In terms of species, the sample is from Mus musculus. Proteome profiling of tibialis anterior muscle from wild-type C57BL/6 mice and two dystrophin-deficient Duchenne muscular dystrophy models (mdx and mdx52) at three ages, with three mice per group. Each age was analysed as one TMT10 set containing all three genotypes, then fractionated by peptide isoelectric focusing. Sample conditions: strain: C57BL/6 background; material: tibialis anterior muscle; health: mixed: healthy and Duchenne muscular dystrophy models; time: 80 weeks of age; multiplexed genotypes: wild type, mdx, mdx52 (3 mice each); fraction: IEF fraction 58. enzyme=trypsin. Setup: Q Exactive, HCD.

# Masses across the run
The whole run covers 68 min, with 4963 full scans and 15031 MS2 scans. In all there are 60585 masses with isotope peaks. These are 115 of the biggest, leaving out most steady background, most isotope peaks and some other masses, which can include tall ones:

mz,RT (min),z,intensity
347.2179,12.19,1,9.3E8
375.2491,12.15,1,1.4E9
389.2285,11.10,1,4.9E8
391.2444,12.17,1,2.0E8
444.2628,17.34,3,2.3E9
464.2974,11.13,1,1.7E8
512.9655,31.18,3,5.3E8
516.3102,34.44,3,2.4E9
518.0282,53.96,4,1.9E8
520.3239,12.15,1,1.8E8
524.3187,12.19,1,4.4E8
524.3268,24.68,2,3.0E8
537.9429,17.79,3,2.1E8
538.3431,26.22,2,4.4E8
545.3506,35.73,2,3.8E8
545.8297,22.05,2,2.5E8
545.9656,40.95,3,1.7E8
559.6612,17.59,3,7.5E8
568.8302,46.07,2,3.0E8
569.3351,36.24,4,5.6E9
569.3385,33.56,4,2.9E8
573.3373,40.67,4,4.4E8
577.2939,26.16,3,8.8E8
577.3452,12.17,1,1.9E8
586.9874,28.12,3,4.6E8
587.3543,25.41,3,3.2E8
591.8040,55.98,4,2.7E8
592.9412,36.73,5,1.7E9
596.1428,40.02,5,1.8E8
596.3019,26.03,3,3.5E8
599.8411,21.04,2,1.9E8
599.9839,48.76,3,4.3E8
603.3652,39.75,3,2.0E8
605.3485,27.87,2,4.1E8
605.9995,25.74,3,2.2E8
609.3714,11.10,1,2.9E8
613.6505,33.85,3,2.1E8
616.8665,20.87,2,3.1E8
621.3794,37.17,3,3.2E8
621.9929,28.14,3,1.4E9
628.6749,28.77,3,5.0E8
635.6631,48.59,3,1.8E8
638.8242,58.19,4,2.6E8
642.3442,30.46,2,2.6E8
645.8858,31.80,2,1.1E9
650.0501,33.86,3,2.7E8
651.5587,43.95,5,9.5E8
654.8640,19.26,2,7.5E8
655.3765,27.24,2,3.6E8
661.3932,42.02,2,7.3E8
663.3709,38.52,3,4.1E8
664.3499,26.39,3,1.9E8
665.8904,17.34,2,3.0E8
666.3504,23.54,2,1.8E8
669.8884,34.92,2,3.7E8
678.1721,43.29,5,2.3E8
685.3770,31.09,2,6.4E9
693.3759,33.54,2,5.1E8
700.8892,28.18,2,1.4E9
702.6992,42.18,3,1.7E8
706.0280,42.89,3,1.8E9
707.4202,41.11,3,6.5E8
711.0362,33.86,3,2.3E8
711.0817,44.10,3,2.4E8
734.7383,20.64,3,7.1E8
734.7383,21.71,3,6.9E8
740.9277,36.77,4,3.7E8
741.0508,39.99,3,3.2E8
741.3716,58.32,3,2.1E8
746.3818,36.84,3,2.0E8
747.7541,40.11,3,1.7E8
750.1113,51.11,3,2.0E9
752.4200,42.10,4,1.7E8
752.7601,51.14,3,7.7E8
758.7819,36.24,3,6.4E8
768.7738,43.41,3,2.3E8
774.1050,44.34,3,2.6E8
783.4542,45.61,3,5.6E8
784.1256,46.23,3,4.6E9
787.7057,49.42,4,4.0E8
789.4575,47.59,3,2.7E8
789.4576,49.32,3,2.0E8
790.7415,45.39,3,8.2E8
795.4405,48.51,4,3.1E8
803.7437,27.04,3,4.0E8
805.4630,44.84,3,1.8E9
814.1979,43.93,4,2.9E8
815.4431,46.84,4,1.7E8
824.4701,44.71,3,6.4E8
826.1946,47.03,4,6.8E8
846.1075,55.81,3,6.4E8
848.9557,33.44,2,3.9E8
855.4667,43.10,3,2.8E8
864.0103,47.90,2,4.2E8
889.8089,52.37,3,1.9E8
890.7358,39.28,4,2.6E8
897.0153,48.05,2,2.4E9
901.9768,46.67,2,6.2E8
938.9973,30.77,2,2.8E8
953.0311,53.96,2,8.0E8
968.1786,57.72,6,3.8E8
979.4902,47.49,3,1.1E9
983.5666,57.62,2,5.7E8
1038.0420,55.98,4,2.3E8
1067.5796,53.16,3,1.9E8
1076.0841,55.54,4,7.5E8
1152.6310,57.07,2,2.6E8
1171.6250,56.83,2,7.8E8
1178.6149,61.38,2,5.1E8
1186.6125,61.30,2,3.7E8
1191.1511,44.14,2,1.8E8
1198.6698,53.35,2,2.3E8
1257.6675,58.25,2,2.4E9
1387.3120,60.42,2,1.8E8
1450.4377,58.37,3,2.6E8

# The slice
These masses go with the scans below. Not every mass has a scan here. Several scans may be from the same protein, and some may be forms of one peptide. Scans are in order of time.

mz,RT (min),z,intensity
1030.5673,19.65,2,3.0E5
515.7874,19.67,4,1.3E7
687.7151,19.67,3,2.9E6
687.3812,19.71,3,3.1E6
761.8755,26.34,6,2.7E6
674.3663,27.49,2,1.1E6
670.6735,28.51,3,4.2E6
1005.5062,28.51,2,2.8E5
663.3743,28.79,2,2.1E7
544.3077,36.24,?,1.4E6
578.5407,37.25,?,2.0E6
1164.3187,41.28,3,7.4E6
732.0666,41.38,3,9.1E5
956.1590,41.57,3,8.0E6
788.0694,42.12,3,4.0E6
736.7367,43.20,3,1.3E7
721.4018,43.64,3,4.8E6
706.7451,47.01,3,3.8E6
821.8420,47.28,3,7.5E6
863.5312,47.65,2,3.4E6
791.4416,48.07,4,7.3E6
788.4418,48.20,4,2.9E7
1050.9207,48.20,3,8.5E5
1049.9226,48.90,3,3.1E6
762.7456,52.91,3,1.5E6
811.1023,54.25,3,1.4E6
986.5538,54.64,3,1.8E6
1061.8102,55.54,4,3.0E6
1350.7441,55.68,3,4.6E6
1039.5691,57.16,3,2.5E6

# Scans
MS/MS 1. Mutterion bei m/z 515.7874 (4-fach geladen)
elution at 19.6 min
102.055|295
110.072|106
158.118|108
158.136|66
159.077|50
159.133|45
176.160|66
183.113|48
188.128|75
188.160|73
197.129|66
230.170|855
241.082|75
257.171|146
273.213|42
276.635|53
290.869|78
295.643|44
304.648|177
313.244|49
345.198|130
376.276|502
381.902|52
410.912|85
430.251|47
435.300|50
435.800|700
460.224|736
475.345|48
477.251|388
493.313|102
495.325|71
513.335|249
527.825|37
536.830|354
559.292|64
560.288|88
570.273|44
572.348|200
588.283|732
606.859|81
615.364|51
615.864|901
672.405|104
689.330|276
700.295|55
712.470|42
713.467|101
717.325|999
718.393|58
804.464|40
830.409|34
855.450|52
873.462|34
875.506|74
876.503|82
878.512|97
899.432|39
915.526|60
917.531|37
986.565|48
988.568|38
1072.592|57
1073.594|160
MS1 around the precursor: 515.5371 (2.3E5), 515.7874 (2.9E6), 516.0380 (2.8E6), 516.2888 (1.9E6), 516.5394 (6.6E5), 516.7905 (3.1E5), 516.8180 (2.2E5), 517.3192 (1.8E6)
Candidate: [+229.1629]-DDQEISASDK[+229.1629]HK[+229.1629]
How sure: confident
Peak annotations:
ion	m/z
Imm-E	102.055
Imm-H	110.072
int. SA	159.077
whole tag	230.170
y2++	257.171
y3+++	290.869
b1	345.198
y1	376.276
y6+++	381.902
y7+++	410.912
y3++	435.800
b2	460.224
y4++	493.313
y2-H2O	495.325
y2	513.335
y5-H2O++	527.825
y5++	536.830
a3	560.288
b3-H2O	570.273
y6++	572.348
b3	588.283
y7-H2O++	606.859
y7++	615.864
y8++	672.405
a4	689.330
b4-NH3	700.295
b4	717.325
b5	830.409
b6-H2O	899.432

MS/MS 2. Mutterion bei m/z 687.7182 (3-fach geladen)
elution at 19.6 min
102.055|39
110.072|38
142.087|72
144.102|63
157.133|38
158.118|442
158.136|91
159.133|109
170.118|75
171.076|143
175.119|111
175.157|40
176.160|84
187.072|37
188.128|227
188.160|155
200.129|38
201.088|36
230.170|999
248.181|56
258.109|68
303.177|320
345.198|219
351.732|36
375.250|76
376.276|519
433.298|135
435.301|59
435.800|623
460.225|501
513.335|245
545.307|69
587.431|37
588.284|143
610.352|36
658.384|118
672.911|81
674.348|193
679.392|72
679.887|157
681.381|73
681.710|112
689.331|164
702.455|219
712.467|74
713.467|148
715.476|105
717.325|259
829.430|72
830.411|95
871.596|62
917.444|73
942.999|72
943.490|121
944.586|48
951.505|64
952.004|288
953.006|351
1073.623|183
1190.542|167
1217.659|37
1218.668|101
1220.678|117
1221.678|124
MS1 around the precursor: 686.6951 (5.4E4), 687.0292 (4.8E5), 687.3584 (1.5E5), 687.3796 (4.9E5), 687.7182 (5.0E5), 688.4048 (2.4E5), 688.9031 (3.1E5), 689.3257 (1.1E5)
Candidate: [+229.1629]-DDQEISASDK[+229.1629]HK[+229.1629] isolated at M+1
How sure: confident
Peak annotations:
ion	m/z
Imm-E	102.055
Imm-H	110.072
whole tag	230.170
b1	345.198
y1	376.276
y3++	435.800
b2	460.225
y2	513.335
b3	588.284
int. DK[+229.1629]H	610.352
precursor-H2O+++	681.381
precursor-NH3+++	681.710
a4	689.331
b4	717.325
b5	830.411
b6	917.444
b9	1190.542

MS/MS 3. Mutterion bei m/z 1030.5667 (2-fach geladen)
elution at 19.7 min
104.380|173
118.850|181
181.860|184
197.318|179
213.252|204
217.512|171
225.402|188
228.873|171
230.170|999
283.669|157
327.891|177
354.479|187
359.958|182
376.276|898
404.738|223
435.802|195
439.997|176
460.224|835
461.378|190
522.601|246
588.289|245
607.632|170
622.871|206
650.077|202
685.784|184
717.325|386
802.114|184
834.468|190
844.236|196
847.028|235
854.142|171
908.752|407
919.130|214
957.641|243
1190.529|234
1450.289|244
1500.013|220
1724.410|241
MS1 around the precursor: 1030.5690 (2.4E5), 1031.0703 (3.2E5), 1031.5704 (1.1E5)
The same neutral mass as scan 1, at another charge and at about the same time. The peaks in common include that scan's b2, b3, b4 and y1.
Candidate: [+229.1629]-DDQEISASDK[+229.1629]HK[+229.1629]
How sure: fairly confident
Peak annotations:
ion	m/z
whole tag	230.170
y1	376.276
b2	460.224
b3	588.289
b4	717.325
b9	1190.529

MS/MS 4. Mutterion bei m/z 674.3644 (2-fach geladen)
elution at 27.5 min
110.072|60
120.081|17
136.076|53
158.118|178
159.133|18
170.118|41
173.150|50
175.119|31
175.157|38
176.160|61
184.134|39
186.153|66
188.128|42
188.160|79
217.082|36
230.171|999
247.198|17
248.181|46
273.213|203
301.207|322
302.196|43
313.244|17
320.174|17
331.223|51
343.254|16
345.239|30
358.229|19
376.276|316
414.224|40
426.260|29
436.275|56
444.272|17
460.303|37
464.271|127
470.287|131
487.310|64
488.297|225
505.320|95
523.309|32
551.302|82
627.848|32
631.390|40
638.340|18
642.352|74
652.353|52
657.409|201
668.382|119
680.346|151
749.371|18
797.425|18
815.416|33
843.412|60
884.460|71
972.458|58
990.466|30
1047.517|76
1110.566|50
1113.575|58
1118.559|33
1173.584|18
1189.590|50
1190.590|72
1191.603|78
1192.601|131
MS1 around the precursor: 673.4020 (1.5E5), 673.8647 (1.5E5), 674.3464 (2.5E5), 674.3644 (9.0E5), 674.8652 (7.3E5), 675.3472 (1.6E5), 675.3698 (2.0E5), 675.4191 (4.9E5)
Candidate: [+229.1629]-AYSEYEK[+229.1629]
How sure: confident
Peak annotations:
ion	m/z
Imm-Y	136.076
whole tag	230.171
a1	273.213
b1	301.207
y1	376.276
a2	436.275
b2	464.271
y2-H2O	487.310
y2-NH3	488.297
y2	505.320
a3	523.309
b3	551.302
a4	652.353
y3	668.382
b4	680.346
y4	797.425
a5	815.416
b5	843.412
y5	884.460
b6	972.458
y6	1047.517

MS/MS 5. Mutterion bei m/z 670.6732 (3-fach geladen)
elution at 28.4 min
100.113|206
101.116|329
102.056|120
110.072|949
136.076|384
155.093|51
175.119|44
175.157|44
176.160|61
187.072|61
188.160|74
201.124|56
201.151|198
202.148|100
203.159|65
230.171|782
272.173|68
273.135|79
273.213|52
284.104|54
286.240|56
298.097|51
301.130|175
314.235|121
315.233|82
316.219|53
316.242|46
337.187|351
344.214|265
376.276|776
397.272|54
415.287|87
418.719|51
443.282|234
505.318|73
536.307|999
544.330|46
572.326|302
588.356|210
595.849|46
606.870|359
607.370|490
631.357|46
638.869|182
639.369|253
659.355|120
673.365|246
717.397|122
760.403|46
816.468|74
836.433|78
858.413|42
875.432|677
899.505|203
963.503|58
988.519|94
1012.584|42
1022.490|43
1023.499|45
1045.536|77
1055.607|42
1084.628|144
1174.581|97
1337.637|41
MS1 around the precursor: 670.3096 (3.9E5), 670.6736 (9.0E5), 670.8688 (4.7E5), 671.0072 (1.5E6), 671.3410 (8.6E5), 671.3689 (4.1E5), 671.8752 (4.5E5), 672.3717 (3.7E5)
Candidate: [+229.1629]-NVESTDIGEYHC[+57.0215]K[+229.1629]
How sure: confident
Peak annotations:
ion	m/z
Imm-E	102.056
Imm-H	110.072
Imm-Y	136.076
int. GE	187.072
whole tag	230.171
int. YH-CO	273.135
int. HC[+57.0215]	298.097
int. YH	301.130
a1	316.219
y3++	337.187
b1	344.214
y1	376.276
a2	415.287
y4++	418.719
b2	443.282
y2	536.307
a3	544.330
b3	572.326
b4	659.355
y3	673.365
b5	760.403
y4	836.433
b6-NH3	858.413
b6	875.432
b7	988.519
y6	1022.490
y6 M+1	1023.499
b8	1045.536
b9	1174.581
b10	1337.637

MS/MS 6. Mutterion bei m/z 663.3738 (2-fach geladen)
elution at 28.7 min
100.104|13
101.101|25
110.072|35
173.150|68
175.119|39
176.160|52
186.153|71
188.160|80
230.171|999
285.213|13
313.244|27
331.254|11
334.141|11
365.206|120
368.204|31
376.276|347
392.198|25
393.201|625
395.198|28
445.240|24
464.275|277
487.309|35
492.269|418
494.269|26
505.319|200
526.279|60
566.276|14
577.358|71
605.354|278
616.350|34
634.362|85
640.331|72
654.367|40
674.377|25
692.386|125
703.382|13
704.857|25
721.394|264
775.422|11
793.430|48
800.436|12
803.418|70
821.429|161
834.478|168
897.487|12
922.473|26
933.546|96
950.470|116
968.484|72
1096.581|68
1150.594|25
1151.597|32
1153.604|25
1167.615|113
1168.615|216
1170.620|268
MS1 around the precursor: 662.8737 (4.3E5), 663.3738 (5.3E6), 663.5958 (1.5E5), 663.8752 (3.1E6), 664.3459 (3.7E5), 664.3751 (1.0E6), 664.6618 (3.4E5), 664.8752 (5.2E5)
Candidate: [+229.1629]-M[+31.9898]VISEEK[+229.1629]
How sure: fairly confident
Peak annotations:
ion	m/z
whole tag	230.171
a1	365.206
y1	376.276
b1	393.201
a2	464.275
y2-H2O	487.309
b2	492.269
y2	505.319
a3	577.358
b3	605.354
y3-H2O	616.350
y3	634.362
precursor-H2O++	654.367
b4-H2O	674.377
b4	692.386
y4-H2O	703.382
y4	721.394
a5	793.430
b5-H2O	803.418
b5	821.429
y5	834.478
a6	922.473
y6	933.546
b6	950.470

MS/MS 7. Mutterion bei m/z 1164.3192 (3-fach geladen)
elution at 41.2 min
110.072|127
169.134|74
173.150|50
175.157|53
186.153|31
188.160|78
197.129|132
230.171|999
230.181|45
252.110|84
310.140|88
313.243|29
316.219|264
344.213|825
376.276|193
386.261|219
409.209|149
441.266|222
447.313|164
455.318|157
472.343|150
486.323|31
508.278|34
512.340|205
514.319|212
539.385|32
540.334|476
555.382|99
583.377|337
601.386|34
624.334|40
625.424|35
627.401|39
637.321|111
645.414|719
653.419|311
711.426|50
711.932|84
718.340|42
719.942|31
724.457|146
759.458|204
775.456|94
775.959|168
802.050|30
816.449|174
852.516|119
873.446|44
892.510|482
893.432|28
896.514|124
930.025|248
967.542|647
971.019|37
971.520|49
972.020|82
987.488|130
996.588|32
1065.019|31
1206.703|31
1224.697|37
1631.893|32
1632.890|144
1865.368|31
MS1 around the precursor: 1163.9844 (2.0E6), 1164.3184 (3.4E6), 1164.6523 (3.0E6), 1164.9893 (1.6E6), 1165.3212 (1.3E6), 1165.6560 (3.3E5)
Candidate: [+229.1629]-NPVIAQDPK[+229.1629]QPPDPPVDVEVHNPTAK[+229.1629] isolated at M+1
How sure: confident
Peak annotations:
ion	m/z
Imm-H	110.072
int. PV-CO	169.134
int. PV	197.129
whole tag	230.171
int. HN	252.110
int. PPD	310.140
a1	316.219
b1	344.213
y1	376.276
int. DPPV	409.209
b2	441.266
y2	447.313
int. PK[+229.1629]	455.318
int. K[+229.1629]Q	486.323
int. PPVDV	508.278
a3	512.340
b3	540.334
int. PK[+229.1629]Q	583.377
int. PVIAQD	624.334
a4	625.424
y4-H2O	627.401
int. PPVDVE	637.321
y4	645.414
b4	653.419
b9++	711.426
b9++ M+1	711.932
b5	724.457
y5	759.458
b10++	775.456
b10++ M+1	775.959
y13++	816.449
b6	852.516
int. PK[+229.1629]QPPD	892.510
y6	896.514
b13++	930.025
b7	967.542
y16++	971.019
y16++ M+1	971.520
y16++ M+2	972.020
y13	1631.893
y13 M+1	1632.890

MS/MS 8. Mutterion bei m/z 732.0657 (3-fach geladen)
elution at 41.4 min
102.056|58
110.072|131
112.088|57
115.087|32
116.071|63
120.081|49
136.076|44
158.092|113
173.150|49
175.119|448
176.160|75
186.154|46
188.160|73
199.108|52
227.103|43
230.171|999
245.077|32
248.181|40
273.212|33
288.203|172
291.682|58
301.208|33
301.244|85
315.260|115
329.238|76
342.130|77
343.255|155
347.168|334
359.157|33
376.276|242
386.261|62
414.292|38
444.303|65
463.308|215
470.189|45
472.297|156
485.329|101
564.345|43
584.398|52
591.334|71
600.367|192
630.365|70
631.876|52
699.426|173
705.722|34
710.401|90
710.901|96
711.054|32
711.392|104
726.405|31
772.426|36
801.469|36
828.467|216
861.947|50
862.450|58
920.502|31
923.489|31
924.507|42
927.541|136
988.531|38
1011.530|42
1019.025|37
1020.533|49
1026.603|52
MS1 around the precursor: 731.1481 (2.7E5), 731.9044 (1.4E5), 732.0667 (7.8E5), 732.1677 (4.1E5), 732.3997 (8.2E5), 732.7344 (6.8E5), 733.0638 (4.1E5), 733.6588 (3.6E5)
Candidate: [+229.1629]-LEPSNK[+229.1629]YEISIDGDR
How sure: fairly confident
Peak annotations:
ion	m/z
Imm-E	102.056
Imm-R-NH3	112.088
Imm-Y	136.076
y1-NH3	158.092
y1	175.119
whole tag	230.171
a1	315.260
b1	343.255
y3	347.168
a2	444.303
b2	472.297
b6++	564.345
b8++	710.401
b8++ M+1	710.901
y13++	861.947
y13++ M+1	862.450
b12++	924.507

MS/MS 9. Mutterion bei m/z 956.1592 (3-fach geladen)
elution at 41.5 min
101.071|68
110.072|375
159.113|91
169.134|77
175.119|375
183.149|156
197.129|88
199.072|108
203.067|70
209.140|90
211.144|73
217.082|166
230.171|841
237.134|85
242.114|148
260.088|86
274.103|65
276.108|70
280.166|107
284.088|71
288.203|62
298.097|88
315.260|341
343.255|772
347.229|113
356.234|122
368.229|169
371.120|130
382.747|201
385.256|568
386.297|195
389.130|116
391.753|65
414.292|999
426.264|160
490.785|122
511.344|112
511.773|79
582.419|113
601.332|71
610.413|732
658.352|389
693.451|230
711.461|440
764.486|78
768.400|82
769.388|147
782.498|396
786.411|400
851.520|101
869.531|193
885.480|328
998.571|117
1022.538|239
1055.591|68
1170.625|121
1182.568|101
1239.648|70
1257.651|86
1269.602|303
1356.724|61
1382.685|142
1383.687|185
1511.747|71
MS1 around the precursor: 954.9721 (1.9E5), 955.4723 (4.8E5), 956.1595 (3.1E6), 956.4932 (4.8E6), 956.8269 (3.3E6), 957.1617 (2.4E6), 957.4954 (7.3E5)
Candidate: [+229.1629]-LAPVTASEGDSVQLSC[+57.0215]HVQGSEPIR
How sure: confident
Peak annotations:
ion	m/z
Imm-Q	101.071
Imm-H	110.072
int. PV-CO	169.134
y1	175.119
int. PI-CO	183.149
int. PV	197.129
int. SE-H2O	199.072
int. DS	203.067
int. HV-CO	209.140
int. PI	211.144
int. SE	217.082
whole tag	230.171
int. HV	237.134
int. GDS	260.088
int. SEG	274.103
y2	288.203
int. C[+57.0215]H	298.097
a1	315.260
b1	343.255
y3-NH3	368.229
y3	385.256
a2	386.297
int. SEGD	389.130
b2	414.292
b3	511.344
y9++	511.773
a4	582.419
y5	601.332
b4	610.413
y6	658.352
b5-H2O	693.451
b5	711.461
b6-H2O	764.486
y7-H2O	768.400
y7-NH3	769.388
b6	782.498
y7	786.411
b7-H2O	851.520
b7	869.531
y8	885.480
b8	998.571
y9	1022.538
b9	1055.591
b10	1170.625
y10	1182.568
b11-H2O	1239.648
b11	1257.651
y11	1269.602
b12	1356.724
y12	1382.685
y12 M+1	1383.687

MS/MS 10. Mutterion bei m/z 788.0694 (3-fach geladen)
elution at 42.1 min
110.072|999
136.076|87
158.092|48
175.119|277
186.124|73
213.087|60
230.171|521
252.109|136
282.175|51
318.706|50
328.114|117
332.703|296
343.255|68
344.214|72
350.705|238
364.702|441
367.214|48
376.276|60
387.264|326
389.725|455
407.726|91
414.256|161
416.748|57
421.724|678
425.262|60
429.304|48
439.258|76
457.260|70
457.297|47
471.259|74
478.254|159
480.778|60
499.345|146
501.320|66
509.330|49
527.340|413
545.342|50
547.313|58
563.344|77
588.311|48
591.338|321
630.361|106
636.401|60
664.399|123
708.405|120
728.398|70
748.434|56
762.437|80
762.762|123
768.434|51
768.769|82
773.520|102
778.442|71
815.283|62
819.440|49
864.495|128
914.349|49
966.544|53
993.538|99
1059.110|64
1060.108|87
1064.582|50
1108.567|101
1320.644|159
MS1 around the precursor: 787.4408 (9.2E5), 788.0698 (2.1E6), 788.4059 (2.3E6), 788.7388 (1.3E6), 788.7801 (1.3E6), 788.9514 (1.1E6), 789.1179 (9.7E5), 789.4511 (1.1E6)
Candidate: [+229.1629]-M[+15.9949]TIHNVTPDDEGVYSVIAR
How sure: confident
Peak annotations:
ion	m/z
Imm-H	110.072
Imm-Y	136.076
y1-NH3	158.092
y1	175.119
int. PD	213.087
whole tag	230.171
int. HN	252.109
int. PDD	328.114
b4++	364.702
b2-CH4SO	414.256
b5++	421.724
b6++	471.259
b2	478.254
b3-CH4SO	527.340
y5	545.342
a3	563.344
b3	591.338
b4-CH4SO	664.399
y6	708.405
b4	728.398
b5-CH4SO	778.442
y8	864.495
y9	993.538
y10	1108.567
y12	1320.644

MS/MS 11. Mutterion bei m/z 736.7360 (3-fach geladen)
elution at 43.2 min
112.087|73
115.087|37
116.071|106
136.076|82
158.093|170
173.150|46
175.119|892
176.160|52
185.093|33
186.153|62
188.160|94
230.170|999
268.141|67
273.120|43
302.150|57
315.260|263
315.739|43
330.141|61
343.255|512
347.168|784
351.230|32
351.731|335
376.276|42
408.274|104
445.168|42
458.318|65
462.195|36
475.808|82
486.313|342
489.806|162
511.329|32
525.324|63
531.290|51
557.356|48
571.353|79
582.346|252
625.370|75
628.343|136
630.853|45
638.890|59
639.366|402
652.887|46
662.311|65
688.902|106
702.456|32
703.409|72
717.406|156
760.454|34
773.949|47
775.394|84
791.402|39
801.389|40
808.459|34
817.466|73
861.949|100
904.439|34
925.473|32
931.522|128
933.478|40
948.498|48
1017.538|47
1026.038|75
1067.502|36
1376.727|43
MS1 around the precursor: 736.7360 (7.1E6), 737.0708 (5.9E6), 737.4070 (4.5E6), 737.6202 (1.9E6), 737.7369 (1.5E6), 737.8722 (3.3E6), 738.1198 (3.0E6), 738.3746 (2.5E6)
Compared with scan 8, the neutral mass is about 14.01 Da heavier. The peaks in common include that scan's b1, y1, y3 and y13++. Moved by the same mass, divided by the ion's charge: that scan's b2 to 486.313, b6++ to 571.353, b8++ to 717.406, b12++ to 931.522.
Candidate: [+229.1629]-LE[+14.0157]PSNK[+229.1629]YEISIDGDR
How sure: fairly confident
Peak annotations:
ion	m/z
Imm-R-NH3	112.087
Imm-Y	136.076
y1-NH3	158.093
y1	175.119
int. PS	185.093
whole tag	230.170
y2-NH3	273.120
a1	315.260
y3-NH3	330.141
b1	343.255
y3	347.168
y4-NH3	445.168
a2	458.318
y4	462.195
b2	486.313
b6++	571.353
b7++	652.887
y6	662.311
b8++	717.406
b9++	773.949
y7	775.394
b10-H2O++	808.459
b10++	817.466
y13++	861.949
y8	904.439
b12++	931.522
y14++	933.478
int. PSNK[+229.1629]YE	948.498
b14++	1017.538
y9	1067.502

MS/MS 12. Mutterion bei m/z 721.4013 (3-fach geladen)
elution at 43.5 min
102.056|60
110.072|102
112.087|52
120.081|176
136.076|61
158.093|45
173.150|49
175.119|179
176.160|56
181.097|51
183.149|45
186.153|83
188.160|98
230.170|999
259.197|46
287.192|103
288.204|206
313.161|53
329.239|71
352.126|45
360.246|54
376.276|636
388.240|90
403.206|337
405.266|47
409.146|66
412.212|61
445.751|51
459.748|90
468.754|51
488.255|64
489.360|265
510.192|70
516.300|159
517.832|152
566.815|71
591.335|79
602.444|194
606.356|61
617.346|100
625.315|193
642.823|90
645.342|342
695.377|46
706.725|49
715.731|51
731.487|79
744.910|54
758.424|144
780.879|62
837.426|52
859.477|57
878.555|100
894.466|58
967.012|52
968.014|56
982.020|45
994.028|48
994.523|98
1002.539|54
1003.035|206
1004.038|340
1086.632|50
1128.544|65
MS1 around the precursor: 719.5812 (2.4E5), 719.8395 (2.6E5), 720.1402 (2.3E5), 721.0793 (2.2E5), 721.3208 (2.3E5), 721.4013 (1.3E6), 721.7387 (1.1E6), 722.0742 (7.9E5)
Candidate: [+229.1629]-GTQEITGD[-18.0106]DRFELIK[+229.1629]
How sure: tentative
Could also be: [+229.1629]-GTQEITGDD[-18.0106]RFELIK[+229.1629] [tentative]
Localization is not certain.
Peak annotations (first sequence):
ion	m/z
Imm-E	102.056
Imm-R-NH3	112.087
Imm-F	120.081
whole tag	230.170
a1	259.197
b1	287.192
a2	360.246
y1	376.276
b2	388.240
y2	489.360
b3	516.300
y6++	517.832
y3	602.444
a4	617.346
b10++	642.823
b4	645.342
precursor-NH3+++	715.731
y4	731.487
b5	758.424
b12++	780.879
b13++	837.426
b6	859.477
y5	878.555
b9	1128.544

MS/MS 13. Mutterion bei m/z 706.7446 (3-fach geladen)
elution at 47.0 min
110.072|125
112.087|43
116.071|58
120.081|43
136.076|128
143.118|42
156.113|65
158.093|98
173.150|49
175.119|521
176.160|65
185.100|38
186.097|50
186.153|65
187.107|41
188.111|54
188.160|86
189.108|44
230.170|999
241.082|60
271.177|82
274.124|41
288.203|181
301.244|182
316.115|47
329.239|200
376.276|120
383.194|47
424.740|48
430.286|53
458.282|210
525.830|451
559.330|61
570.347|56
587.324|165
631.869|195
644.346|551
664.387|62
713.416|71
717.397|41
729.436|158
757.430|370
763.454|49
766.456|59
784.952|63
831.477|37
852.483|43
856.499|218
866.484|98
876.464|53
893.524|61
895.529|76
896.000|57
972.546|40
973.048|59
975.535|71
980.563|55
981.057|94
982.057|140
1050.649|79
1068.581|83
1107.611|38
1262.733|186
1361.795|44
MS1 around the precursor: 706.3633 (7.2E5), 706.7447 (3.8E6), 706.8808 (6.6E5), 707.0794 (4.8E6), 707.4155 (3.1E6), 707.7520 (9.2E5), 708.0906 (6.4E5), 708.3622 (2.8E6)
Candidate: [+229.1629]-VEEGIVPDK[+229.1629]E[+14.0157]YVLR
How sure: fairly confident
Peak annotations:
ion	m/z
Imm-R-NH3	112.087
Imm-Y	136.076
y1-NH3	158.093
y1	175.119
whole tag	230.170
y2-NH3	271.177
y2	288.203
a1	301.244
int. EEG	316.115
b1	329.239
a2	430.286
b2	458.282
y6++	525.830
a3	559.330
int. PDK[+229.1629]	570.347
b3	587.324
y8++	631.869
b4	644.346
int. K[+229.1629]E[+14.0157]Y	664.387
b9++	713.416
y10-NH3++	729.436
b5	757.430
int. K[+229.1629]E[+14.0157]YV	763.454
y11++	766.456
b10++	784.952
b6	856.499
b11++	866.484
int. PDK[+229.1629]E[+14.0157]Y	876.464
int. PDK[+229.1629]E[+14.0157]YV	975.535
y6	1050.649
b8	1068.581
y8	1262.733
y9	1361.795

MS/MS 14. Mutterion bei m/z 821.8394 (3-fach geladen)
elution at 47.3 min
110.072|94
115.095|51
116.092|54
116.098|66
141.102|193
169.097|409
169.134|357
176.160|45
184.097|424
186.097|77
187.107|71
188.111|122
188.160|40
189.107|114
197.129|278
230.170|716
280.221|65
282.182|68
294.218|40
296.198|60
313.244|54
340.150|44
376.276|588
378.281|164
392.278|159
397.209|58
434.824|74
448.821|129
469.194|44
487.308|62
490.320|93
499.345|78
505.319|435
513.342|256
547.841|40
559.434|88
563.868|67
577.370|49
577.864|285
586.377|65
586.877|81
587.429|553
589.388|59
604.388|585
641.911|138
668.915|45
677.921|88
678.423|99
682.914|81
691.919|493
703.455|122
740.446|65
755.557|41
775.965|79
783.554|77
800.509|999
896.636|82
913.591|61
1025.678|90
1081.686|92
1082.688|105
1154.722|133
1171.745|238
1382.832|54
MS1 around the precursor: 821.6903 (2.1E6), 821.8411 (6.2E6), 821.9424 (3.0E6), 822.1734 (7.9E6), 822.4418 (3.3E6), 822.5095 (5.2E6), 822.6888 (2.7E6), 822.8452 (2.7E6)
Candidate: [+229.1629]-K[+229.1629]PVIEEK[+100.0160]PAIPVVEK[+229.1629]
How sure: fairly confident
Peak annotations:
ion	m/z
int. PA-CO	141.102
int. PA	169.097
int. PV-CO	169.134
int. PV	197.129
whole tag	230.170
int. PAI	282.182
b1++	294.218
int. PVV	296.198
y1	376.276
b3++	392.278
int. K[+100.0160]PA	397.209
b4++	448.821
y2-H2O	487.308
y2	505.319
b5++	513.342
a1	559.434
int. PAIPVV	577.370
b6++	577.864
y3-H2O	586.377
b1	587.429
y3	604.388
b7-H2O++	682.914
b7++	691.919
y4	703.455
b8++	740.446
a3	755.557
b9++	775.965
b3	783.554
y5	800.509
b4	896.636
y6	913.591
b5	1025.678
y8	1081.686
y8 M+1	1082.688
b6	1154.722
b7	1382.832

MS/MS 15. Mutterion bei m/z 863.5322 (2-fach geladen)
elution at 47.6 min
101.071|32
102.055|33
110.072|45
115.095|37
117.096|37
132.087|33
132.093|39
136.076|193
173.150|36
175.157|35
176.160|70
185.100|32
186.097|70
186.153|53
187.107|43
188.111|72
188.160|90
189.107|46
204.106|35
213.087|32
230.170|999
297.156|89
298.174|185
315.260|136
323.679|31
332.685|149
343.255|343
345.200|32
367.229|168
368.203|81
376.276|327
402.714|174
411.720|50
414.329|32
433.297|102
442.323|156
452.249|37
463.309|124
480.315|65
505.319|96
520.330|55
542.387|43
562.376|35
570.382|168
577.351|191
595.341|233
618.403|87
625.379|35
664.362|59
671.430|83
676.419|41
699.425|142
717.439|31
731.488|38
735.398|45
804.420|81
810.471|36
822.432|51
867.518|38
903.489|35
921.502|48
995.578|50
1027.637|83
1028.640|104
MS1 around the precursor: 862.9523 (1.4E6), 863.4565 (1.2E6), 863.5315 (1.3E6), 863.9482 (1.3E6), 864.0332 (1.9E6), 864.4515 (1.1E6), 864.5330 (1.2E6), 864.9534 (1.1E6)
Candidate: [+229.1629]-LVQEPAQIIEK[+229.1629]
How sure: confident
Peak annotations:
ion	m/z
Imm-Q	101.071
Imm-E	102.055
whole tag	230.170
int. PAQ	297.156
a1	315.260
b1	343.255
y1	376.276
a2	414.329
b2	442.323
y2	505.319
a3	542.387
b3	570.382
y3	618.403
a4	671.430
b4	699.425
y4	731.488
b6	867.518
b7	995.578
y7	1027.637
y7 M+1	1028.640

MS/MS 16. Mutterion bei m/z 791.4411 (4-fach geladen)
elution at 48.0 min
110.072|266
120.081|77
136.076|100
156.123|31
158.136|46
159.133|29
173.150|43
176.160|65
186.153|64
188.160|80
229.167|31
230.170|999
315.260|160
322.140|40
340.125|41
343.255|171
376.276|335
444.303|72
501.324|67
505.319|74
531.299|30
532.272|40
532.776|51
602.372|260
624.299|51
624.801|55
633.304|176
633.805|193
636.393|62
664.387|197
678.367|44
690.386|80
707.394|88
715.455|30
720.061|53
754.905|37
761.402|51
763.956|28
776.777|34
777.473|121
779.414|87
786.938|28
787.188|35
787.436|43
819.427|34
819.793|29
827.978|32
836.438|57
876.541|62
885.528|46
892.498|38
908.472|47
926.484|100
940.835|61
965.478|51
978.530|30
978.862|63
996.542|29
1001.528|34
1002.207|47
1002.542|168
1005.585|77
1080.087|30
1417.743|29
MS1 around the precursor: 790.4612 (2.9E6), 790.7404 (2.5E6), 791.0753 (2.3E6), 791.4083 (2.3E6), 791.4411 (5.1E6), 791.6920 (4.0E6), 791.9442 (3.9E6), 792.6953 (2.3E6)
Candidate: [+229.1629]-ITGYIVEYK[+229.1629]EEGK[+229.1629]EEW[+15.9949]EK[+229.1629]
How sure: fairly confident
Peak annotations:
ion	m/z
Imm-Y	136.076
whole tag	230.170
a1	315.260
int. TGY	322.140
b1	343.255
y1	376.276
b2	444.303
b3	501.324
y2	505.319
a4	636.393
b4	664.387
y7++	690.386
y3	707.394
y11+++	720.061
y8++	754.905
b5	777.473
int. EYK[+229.1629]E	779.414
precursor-H2O++++	786.938
precursor-NH3++++	787.188
precursor-NH3++++ M+1	787.436
y9++	819.427
b10++	827.978
y4	836.438
b6	876.541
b11++	892.498
y17+++	940.835
y5	965.478
b7	1005.585

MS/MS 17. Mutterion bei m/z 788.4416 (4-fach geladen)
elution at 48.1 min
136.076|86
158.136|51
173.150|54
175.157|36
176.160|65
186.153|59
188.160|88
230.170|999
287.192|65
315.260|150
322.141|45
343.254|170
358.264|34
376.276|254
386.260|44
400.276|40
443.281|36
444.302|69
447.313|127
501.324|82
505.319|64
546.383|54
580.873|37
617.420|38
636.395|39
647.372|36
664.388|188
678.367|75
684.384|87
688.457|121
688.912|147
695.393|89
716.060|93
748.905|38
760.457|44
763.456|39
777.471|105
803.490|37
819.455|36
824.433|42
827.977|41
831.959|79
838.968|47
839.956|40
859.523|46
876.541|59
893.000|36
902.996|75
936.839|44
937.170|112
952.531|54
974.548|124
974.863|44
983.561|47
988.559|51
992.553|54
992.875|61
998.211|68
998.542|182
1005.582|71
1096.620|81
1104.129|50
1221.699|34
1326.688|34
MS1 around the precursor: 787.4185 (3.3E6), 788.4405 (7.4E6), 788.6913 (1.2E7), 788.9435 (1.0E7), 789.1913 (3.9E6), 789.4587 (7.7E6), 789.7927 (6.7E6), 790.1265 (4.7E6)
Against scan 16, the neutral mass is about 12.00 Da lighter. Recurring here: that scan's b3, b4, b5, b6, b7, b10++, y1 and y2. Shifted by that mass, divided by the ion's charge: that scan's y3 to 695.393, y4 to 824.433, y7++ to 684.384, y8++ to 748.905, y11+++ to 716.060.
Candidate: [+229.1629]-ITGYIVEYK[+229.1629]EEGK[+229.1629]EEW[+3.9949]EK[+229.1629]
How sure: fairly confident
Peak annotations:
ion	m/z
Imm-Y	136.076
whole tag	230.170
a1	315.260
int. TGY	322.141
b1	343.254
y1-H2O	358.264
y1	376.276
b2	444.302
b3	501.324
y2	505.319
a4	636.395
b4	664.388
y3-NH3	678.367
y7++	684.384
y3	695.393
y11+++	716.060
y8++	748.905
b9++	763.456
b5	777.471
b15+++	819.455
y4	824.433
b10++	827.977
b6	876.541
y17+++	936.839
y17+++ M+1	937.170
b7	1005.582

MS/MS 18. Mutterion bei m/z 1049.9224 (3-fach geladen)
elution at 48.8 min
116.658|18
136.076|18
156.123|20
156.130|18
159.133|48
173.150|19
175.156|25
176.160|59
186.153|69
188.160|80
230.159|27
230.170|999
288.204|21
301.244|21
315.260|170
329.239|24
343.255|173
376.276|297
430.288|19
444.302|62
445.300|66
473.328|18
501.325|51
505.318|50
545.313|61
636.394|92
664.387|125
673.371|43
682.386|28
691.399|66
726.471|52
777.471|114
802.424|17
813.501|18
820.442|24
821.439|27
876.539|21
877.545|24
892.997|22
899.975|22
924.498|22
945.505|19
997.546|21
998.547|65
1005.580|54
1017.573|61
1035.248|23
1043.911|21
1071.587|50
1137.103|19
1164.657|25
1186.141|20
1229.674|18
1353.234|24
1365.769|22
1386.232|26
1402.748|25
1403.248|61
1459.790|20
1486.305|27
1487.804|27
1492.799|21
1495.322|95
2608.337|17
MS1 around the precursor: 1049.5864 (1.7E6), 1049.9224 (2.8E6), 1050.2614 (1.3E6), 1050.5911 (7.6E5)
Candidate: [+229.1629]-ITGYIVEYK[+229.1629]EEGK[+229.1629]EEWEK[+229.1629] isolated at M+1
How sure: confident
Peak annotations:
ion	m/z
Imm-Y	136.076
whole tag	230.170
a1	315.260
b1	343.255
y1	376.276
b2	444.302
a3	473.328
b3	501.325
y2	505.318
a4	636.394
b4	664.387
y7-H2O++	673.371
y7++	682.386
y3	691.399
b5	777.471
y4-H2O	802.424
y4	820.442
y4 M+1	821.439
b6	876.539
b6 M+1	877.545
b7	1005.580
precursor-NH3+++	1043.911
y11++	1071.587
b17++	1386.232
y17++	1402.748
y17++ M+1	1403.248
y8	1492.799

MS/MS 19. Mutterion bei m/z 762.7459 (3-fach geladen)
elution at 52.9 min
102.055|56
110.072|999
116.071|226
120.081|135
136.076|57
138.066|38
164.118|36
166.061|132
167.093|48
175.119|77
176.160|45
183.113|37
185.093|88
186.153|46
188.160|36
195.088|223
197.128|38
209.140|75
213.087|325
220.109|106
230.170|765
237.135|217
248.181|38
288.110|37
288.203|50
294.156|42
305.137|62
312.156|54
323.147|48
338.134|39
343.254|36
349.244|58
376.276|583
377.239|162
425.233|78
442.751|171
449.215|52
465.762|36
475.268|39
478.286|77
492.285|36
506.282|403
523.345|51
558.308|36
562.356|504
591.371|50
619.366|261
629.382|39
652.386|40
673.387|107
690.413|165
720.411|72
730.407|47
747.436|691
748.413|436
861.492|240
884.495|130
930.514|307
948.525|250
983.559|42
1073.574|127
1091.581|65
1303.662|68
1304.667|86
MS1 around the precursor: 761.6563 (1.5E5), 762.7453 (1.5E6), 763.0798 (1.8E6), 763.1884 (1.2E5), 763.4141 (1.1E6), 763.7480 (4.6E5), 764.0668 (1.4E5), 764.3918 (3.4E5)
Candidate: [+229.1629]-FEIELSE[+14.0157]PDVHGQWK[+229.1629]
How sure: fairly confident
Peak annotations:
ion	m/z
Imm-E	102.055
Imm-H	110.072
Imm-F	120.081
int. HG-CO	167.093
int. PD-CO	185.093
int. HG	195.088
int. VH-CO	209.140
int. PD	213.087
whole tag	230.170
int. VH	237.135
int. VHG	294.156
int. PDV	312.156
int. HGQ	323.147
a1	349.244
y1	376.276
b1	377.239
y5++	442.751
int. PDVH	449.215
a2	478.286
y6++	492.285
b2	506.282
y2	562.356
a3	591.371
b3	619.366
y3-NH3	673.387
y3	690.413
a4	720.411
y4	747.436
b4	748.413
b5	861.492
y5	884.495
b6-H2O	930.514
b6	948.525
y6	983.559
b7-H2O	1073.574
b7	1091.581
b9	1303.662
b9 M+1	1304.667

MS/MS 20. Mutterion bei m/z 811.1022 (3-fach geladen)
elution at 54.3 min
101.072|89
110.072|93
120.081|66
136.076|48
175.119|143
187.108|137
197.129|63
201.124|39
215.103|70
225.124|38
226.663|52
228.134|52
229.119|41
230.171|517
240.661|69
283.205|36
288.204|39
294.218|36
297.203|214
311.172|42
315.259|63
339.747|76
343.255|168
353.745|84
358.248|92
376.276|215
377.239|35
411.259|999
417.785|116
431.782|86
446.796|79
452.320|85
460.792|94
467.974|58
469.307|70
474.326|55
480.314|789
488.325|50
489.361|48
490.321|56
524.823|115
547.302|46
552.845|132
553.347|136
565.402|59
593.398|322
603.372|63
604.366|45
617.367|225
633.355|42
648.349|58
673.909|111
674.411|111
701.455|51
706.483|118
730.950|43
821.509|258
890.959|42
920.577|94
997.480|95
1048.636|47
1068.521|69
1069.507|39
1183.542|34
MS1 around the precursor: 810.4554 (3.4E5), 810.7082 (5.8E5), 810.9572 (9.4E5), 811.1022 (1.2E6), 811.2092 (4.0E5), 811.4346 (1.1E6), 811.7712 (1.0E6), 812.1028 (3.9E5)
Candidate: [+229.1629]-LHIIDVQLSDAGEYTC[+57.0215]VLR
How sure: confident
Peak annotations:
ion	m/z
Imm-Q	101.072
Imm-H	110.072
Imm-Y	136.076
y1	175.119
int. DV-CO	187.108
int. LS	201.124
int. DV	215.103
int. VQ	228.134
int. ID	229.119
whole tag	230.171
b2++	240.661
y2	288.204
b3++	297.203
a1	315.259
b1	343.255
b4++	353.745
b5++	411.259
a2	452.320
b6++	460.792
b2	480.314
b7++	524.823
y4	547.302
a3	565.402
b3	593.398
y5	648.349
b4	706.483
b5	821.509
b6	920.577
y8	997.480
b7	1048.636
y9	1068.521
y10	1183.542

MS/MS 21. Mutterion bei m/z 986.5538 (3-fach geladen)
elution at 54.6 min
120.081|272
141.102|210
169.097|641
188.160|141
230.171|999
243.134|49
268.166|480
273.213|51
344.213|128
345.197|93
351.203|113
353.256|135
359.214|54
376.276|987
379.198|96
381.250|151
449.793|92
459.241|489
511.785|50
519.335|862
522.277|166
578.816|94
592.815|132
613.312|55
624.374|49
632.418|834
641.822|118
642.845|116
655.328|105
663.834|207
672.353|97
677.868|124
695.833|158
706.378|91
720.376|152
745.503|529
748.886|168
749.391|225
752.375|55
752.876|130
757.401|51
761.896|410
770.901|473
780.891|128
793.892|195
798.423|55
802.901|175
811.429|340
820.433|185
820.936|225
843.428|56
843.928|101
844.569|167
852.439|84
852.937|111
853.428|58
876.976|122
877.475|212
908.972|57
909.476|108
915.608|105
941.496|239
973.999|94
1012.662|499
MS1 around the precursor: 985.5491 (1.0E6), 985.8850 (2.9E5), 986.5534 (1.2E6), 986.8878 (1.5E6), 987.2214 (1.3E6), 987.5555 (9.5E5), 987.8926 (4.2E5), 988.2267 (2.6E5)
Candidate: [+229.1629]-NDGGVRENM[+15.9949]ATLTVLEPAVIIE[+14.0157]K[+229.1629]
How sure: fairly confident
Peak annotations:
ion	m/z
int. PA-CO	141.102
int. PA	169.097
whole tag	230.171
int. LE	243.134
int. PAV	268.166
b1	344.213
y1	376.276
int. PAVI	381.250
y6-NH3++	449.793
b2	459.241
y2	519.335
y3	632.418
b5-NH3	655.328
b5	672.353
b11++	695.833
y4	745.503
b12++	752.375
b13-H2O++	793.892
b13++	802.901
b6-NH3	811.429
b14-H2O++	843.428
b14-NH3++	843.928
y5	844.569
b14++	852.439
b14++ M+1	852.937
b15++	908.972
b15++ M+1	909.476
y6	915.608
y7	1012.662

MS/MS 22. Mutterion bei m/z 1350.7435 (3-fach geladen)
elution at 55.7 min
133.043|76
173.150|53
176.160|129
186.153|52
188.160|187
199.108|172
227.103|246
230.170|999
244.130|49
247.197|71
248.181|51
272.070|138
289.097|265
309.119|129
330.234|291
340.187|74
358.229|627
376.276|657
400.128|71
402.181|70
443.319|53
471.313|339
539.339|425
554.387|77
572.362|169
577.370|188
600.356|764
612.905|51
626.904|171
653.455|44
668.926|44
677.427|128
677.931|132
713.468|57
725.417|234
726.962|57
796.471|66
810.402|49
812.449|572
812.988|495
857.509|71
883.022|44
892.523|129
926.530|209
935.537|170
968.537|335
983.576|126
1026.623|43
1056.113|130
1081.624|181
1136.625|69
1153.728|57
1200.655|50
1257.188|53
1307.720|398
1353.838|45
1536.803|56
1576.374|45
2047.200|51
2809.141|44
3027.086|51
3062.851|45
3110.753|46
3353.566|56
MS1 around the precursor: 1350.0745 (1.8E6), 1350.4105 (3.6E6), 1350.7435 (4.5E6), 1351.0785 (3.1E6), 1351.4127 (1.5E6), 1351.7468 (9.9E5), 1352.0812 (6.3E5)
Candidate: [+229.1629]-QLEPVK[+229.1629]VTVGDSASLQC[+57.0215]QLAGTPEIGVSWYK[+229.1629] isolated at M+2
How sure: leaning
Could also be: [+229.1629]-QLEPVK[+229.1629]VTVGDSASLQC[+57.0215]Q[+0.9840]LAGTPEIGVSWYK[+229.1629] isolated at M+1 [doubtful]
The 1 Da shift has two readings: isotope or deamidation.
Peak annotations (first sequence):
ion	m/z
Imm-C(cam)	133.043
int. TP	199.108
int. EP	227.103
whole tag	230.170
int. GVS	244.130
int. QC[+57.0215]	289.097
a1	330.234
int. LEP	340.187
b1	358.229
y1	376.276
int. LQC[+57.0215]	402.181
a2	443.319
b2	471.313
y2	539.339
int. PVK[+229.1629]	554.387
a3	572.362
b6++	577.370
b3	600.356
b7++	626.904
int. PVK[+229.1629]V	653.455
b8++	677.427
b8++ M+1	677.931
y3	725.417
b9++	726.962
b5	796.471
y4	812.449
b11++	812.988
b13-H2O++	883.022
b14-H2O++	926.530
b14++	935.537
y6	968.537
b15-NH3++	983.576
b16++	1056.113
y7	1081.624
b6	1153.728
y9	1307.720
b8	1353.838

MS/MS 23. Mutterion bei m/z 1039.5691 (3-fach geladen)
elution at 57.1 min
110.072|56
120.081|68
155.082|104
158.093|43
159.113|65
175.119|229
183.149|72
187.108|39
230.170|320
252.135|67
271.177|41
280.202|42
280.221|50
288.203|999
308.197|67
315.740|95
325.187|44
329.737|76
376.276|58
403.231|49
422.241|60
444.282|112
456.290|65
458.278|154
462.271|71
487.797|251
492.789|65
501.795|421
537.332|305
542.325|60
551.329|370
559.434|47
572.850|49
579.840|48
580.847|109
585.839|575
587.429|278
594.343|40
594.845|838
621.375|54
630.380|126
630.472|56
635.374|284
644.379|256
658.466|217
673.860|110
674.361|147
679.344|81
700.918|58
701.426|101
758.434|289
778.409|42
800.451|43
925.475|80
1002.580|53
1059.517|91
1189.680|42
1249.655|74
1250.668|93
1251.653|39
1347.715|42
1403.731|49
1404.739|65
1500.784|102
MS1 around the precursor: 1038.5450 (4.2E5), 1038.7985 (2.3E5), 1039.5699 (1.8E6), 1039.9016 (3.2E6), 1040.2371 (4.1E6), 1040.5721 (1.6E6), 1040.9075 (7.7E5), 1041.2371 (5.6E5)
Candidate: [+229.1629]-K[+229.1629]APC[+57.0215]SVSVLDTPGPPINFVFEDIR
How sure: confident
Peak annotations:
ion	m/z
Imm-F	120.081
int. PG	155.082
y1-NH3	158.093
int. SV-CO	159.113
y1	175.119
int. SV	187.108
whole tag	230.170
int. PGP	252.135
y2-NH3	271.177
y2	288.203
int. PPI	308.197
int. PIN	325.187
b2++	329.737
y3	403.231
int. PPIN	422.241
b4++	458.278
int. PGPPI	462.271
b5-H2O++	492.789
b5++	501.795
b6-H2O++	542.325
b6++	551.329
a1	559.434
b7-H2O++	585.839
b1	587.429
b7++	594.845
a2	630.472
b8-H2O++	635.374
b8++	644.379
b2	658.466
y11++	673.860
y11++ M+1	674.361
y5	679.344
b9++	700.918
b10++	758.434
y6	778.409
b11-NH3++	800.451
y7	925.475
b5	1002.580
y10	1249.655
y10 M+1	1250.668
y12	1403.731
y12 M+1	1404.739
y13	1500.784

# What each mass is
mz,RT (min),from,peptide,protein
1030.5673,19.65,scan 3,[+229.1629]-DDQEISASDK[+229.1629]HK[+229.1629],Ttn
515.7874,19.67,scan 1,[+229.1629]-DDQEISASDK[+229.1629]HK[+229.1629],Ttn
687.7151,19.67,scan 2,[+229.1629]-DDQEISASDK[+229.1629]HK[+229.1629] isolated at M+1,Ttn
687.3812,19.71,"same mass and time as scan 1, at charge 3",[+229.1629]-DDQEISASDK[+229.1629]HK[+229.1629],Ttn
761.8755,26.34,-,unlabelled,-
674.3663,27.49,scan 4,[+229.1629]-AYSEYEK[+229.1629],Ttn
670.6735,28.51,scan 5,[+229.1629]-NVESTDIGEYHC[+57.0215]K[+229.1629],Ttn
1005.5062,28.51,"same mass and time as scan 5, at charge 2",[+229.1629]-NVESTDIGEYHC[+57.0215]K[+229.1629],Ttn
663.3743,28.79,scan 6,[+229.1629]-M[+31.9898]VISEEK[+229.1629],Ttn
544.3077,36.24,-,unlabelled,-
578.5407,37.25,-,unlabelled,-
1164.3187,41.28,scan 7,[+229.1629]-NPVIAQDPK[+229.1629]QPPDPPVDVEVHNPTAK[+229.1629] isolated at M+1,Ttn
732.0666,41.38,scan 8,[+229.1629]-LEPSNK[+229.1629]YEISIDGDR,Ttn
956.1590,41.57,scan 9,[+229.1629]-LAPVTASEGDSVQLSC[+57.0215]HVQGSEPIR,Ttn
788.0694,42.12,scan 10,[+229.1629]-M[+15.9949]TIHNVTPDDEGVYSVIAR,Ttn
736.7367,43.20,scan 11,[+229.1629]-LE[+14.0157]PSNK[+229.1629]YEISIDGDR,Ttn
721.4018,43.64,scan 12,[+229.1629]-GTQEITGD[-18.0106]DRFELIK[+229.1629] (site uncertain),Ttn
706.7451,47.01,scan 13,[+229.1629]-VEEGIVPDK[+229.1629]E[+14.0157]YVLR,Ttn
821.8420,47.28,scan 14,[+229.1629]-K[+229.1629]PVIEEK[+100.0160]PAIPVVEK[+229.1629],Ttn
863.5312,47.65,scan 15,[+229.1629]-LVQEPAQIIEK[+229.1629],Ttn
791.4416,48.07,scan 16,[+229.1629]-ITGYIVEYK[+229.1629]EEGK[+229.1629]EEW[+15.9949]EK[+229.1629],Ttn
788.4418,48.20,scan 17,[+229.1629]-ITGYIVEYK[+229.1629]EEGK[+229.1629]EEW[+3.9949]EK[+229.1629],Ttn
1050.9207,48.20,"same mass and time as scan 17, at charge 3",[+229.1629]-ITGYIVEYK[+229.1629]EEGK[+229.1629]EEW[+3.9949]EK[+229.1629],Ttn
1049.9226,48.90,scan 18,[+229.1629]-ITGYIVEYK[+229.1629]EEGK[+229.1629]EEWEK[+229.1629] isolated at M+1,Ttn
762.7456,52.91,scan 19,[+229.1629]-FEIELSE[+14.0157]PDVHGQWK[+229.1629],Ttn
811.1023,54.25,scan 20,[+229.1629]-LHIIDVQLSDAGEYTC[+57.0215]VLR,Ttn
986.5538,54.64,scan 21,[+229.1629]-NDGGVRENM[+15.9949]ATLTVLEPAVIIE[+14.0157]K[+229.1629],Ttn
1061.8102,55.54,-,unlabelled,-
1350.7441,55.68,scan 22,[+229.1629]-QLEPVK[+229.1629]VTVGDSASLQC[+57.0215]QLAGTPEIGVSWYK[+229.1629] isolated at M+2 (uncertain),Ttn
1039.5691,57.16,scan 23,[+229.1629]-K[+229.1629]APC[+57.0215]SVSVLDTPGPPINFVFEDIR,Ttn

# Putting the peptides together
- Scans 1, 2, 3, 4, 5, 6, 7, 8, 9, 10, 11, 12, 13, 14, 15, 16, 17, 18, 19, 20, 21, 22 and 23: 18 peptides of Titin (Ttn, A2ASS6). These scans cover residues 1212-1218, 5599-5610, 6024-6034, 6466-6478, 6575-6597, 8854-8884, 9240-9264, 9585-9599, 9778-9796, 10126-10132, 12441-12455, 12964-12982, 13559-13573, 13664-13678, 16135-16148, 16358-16383, 16580-16603 and 18241-18258 of its 35213 residues.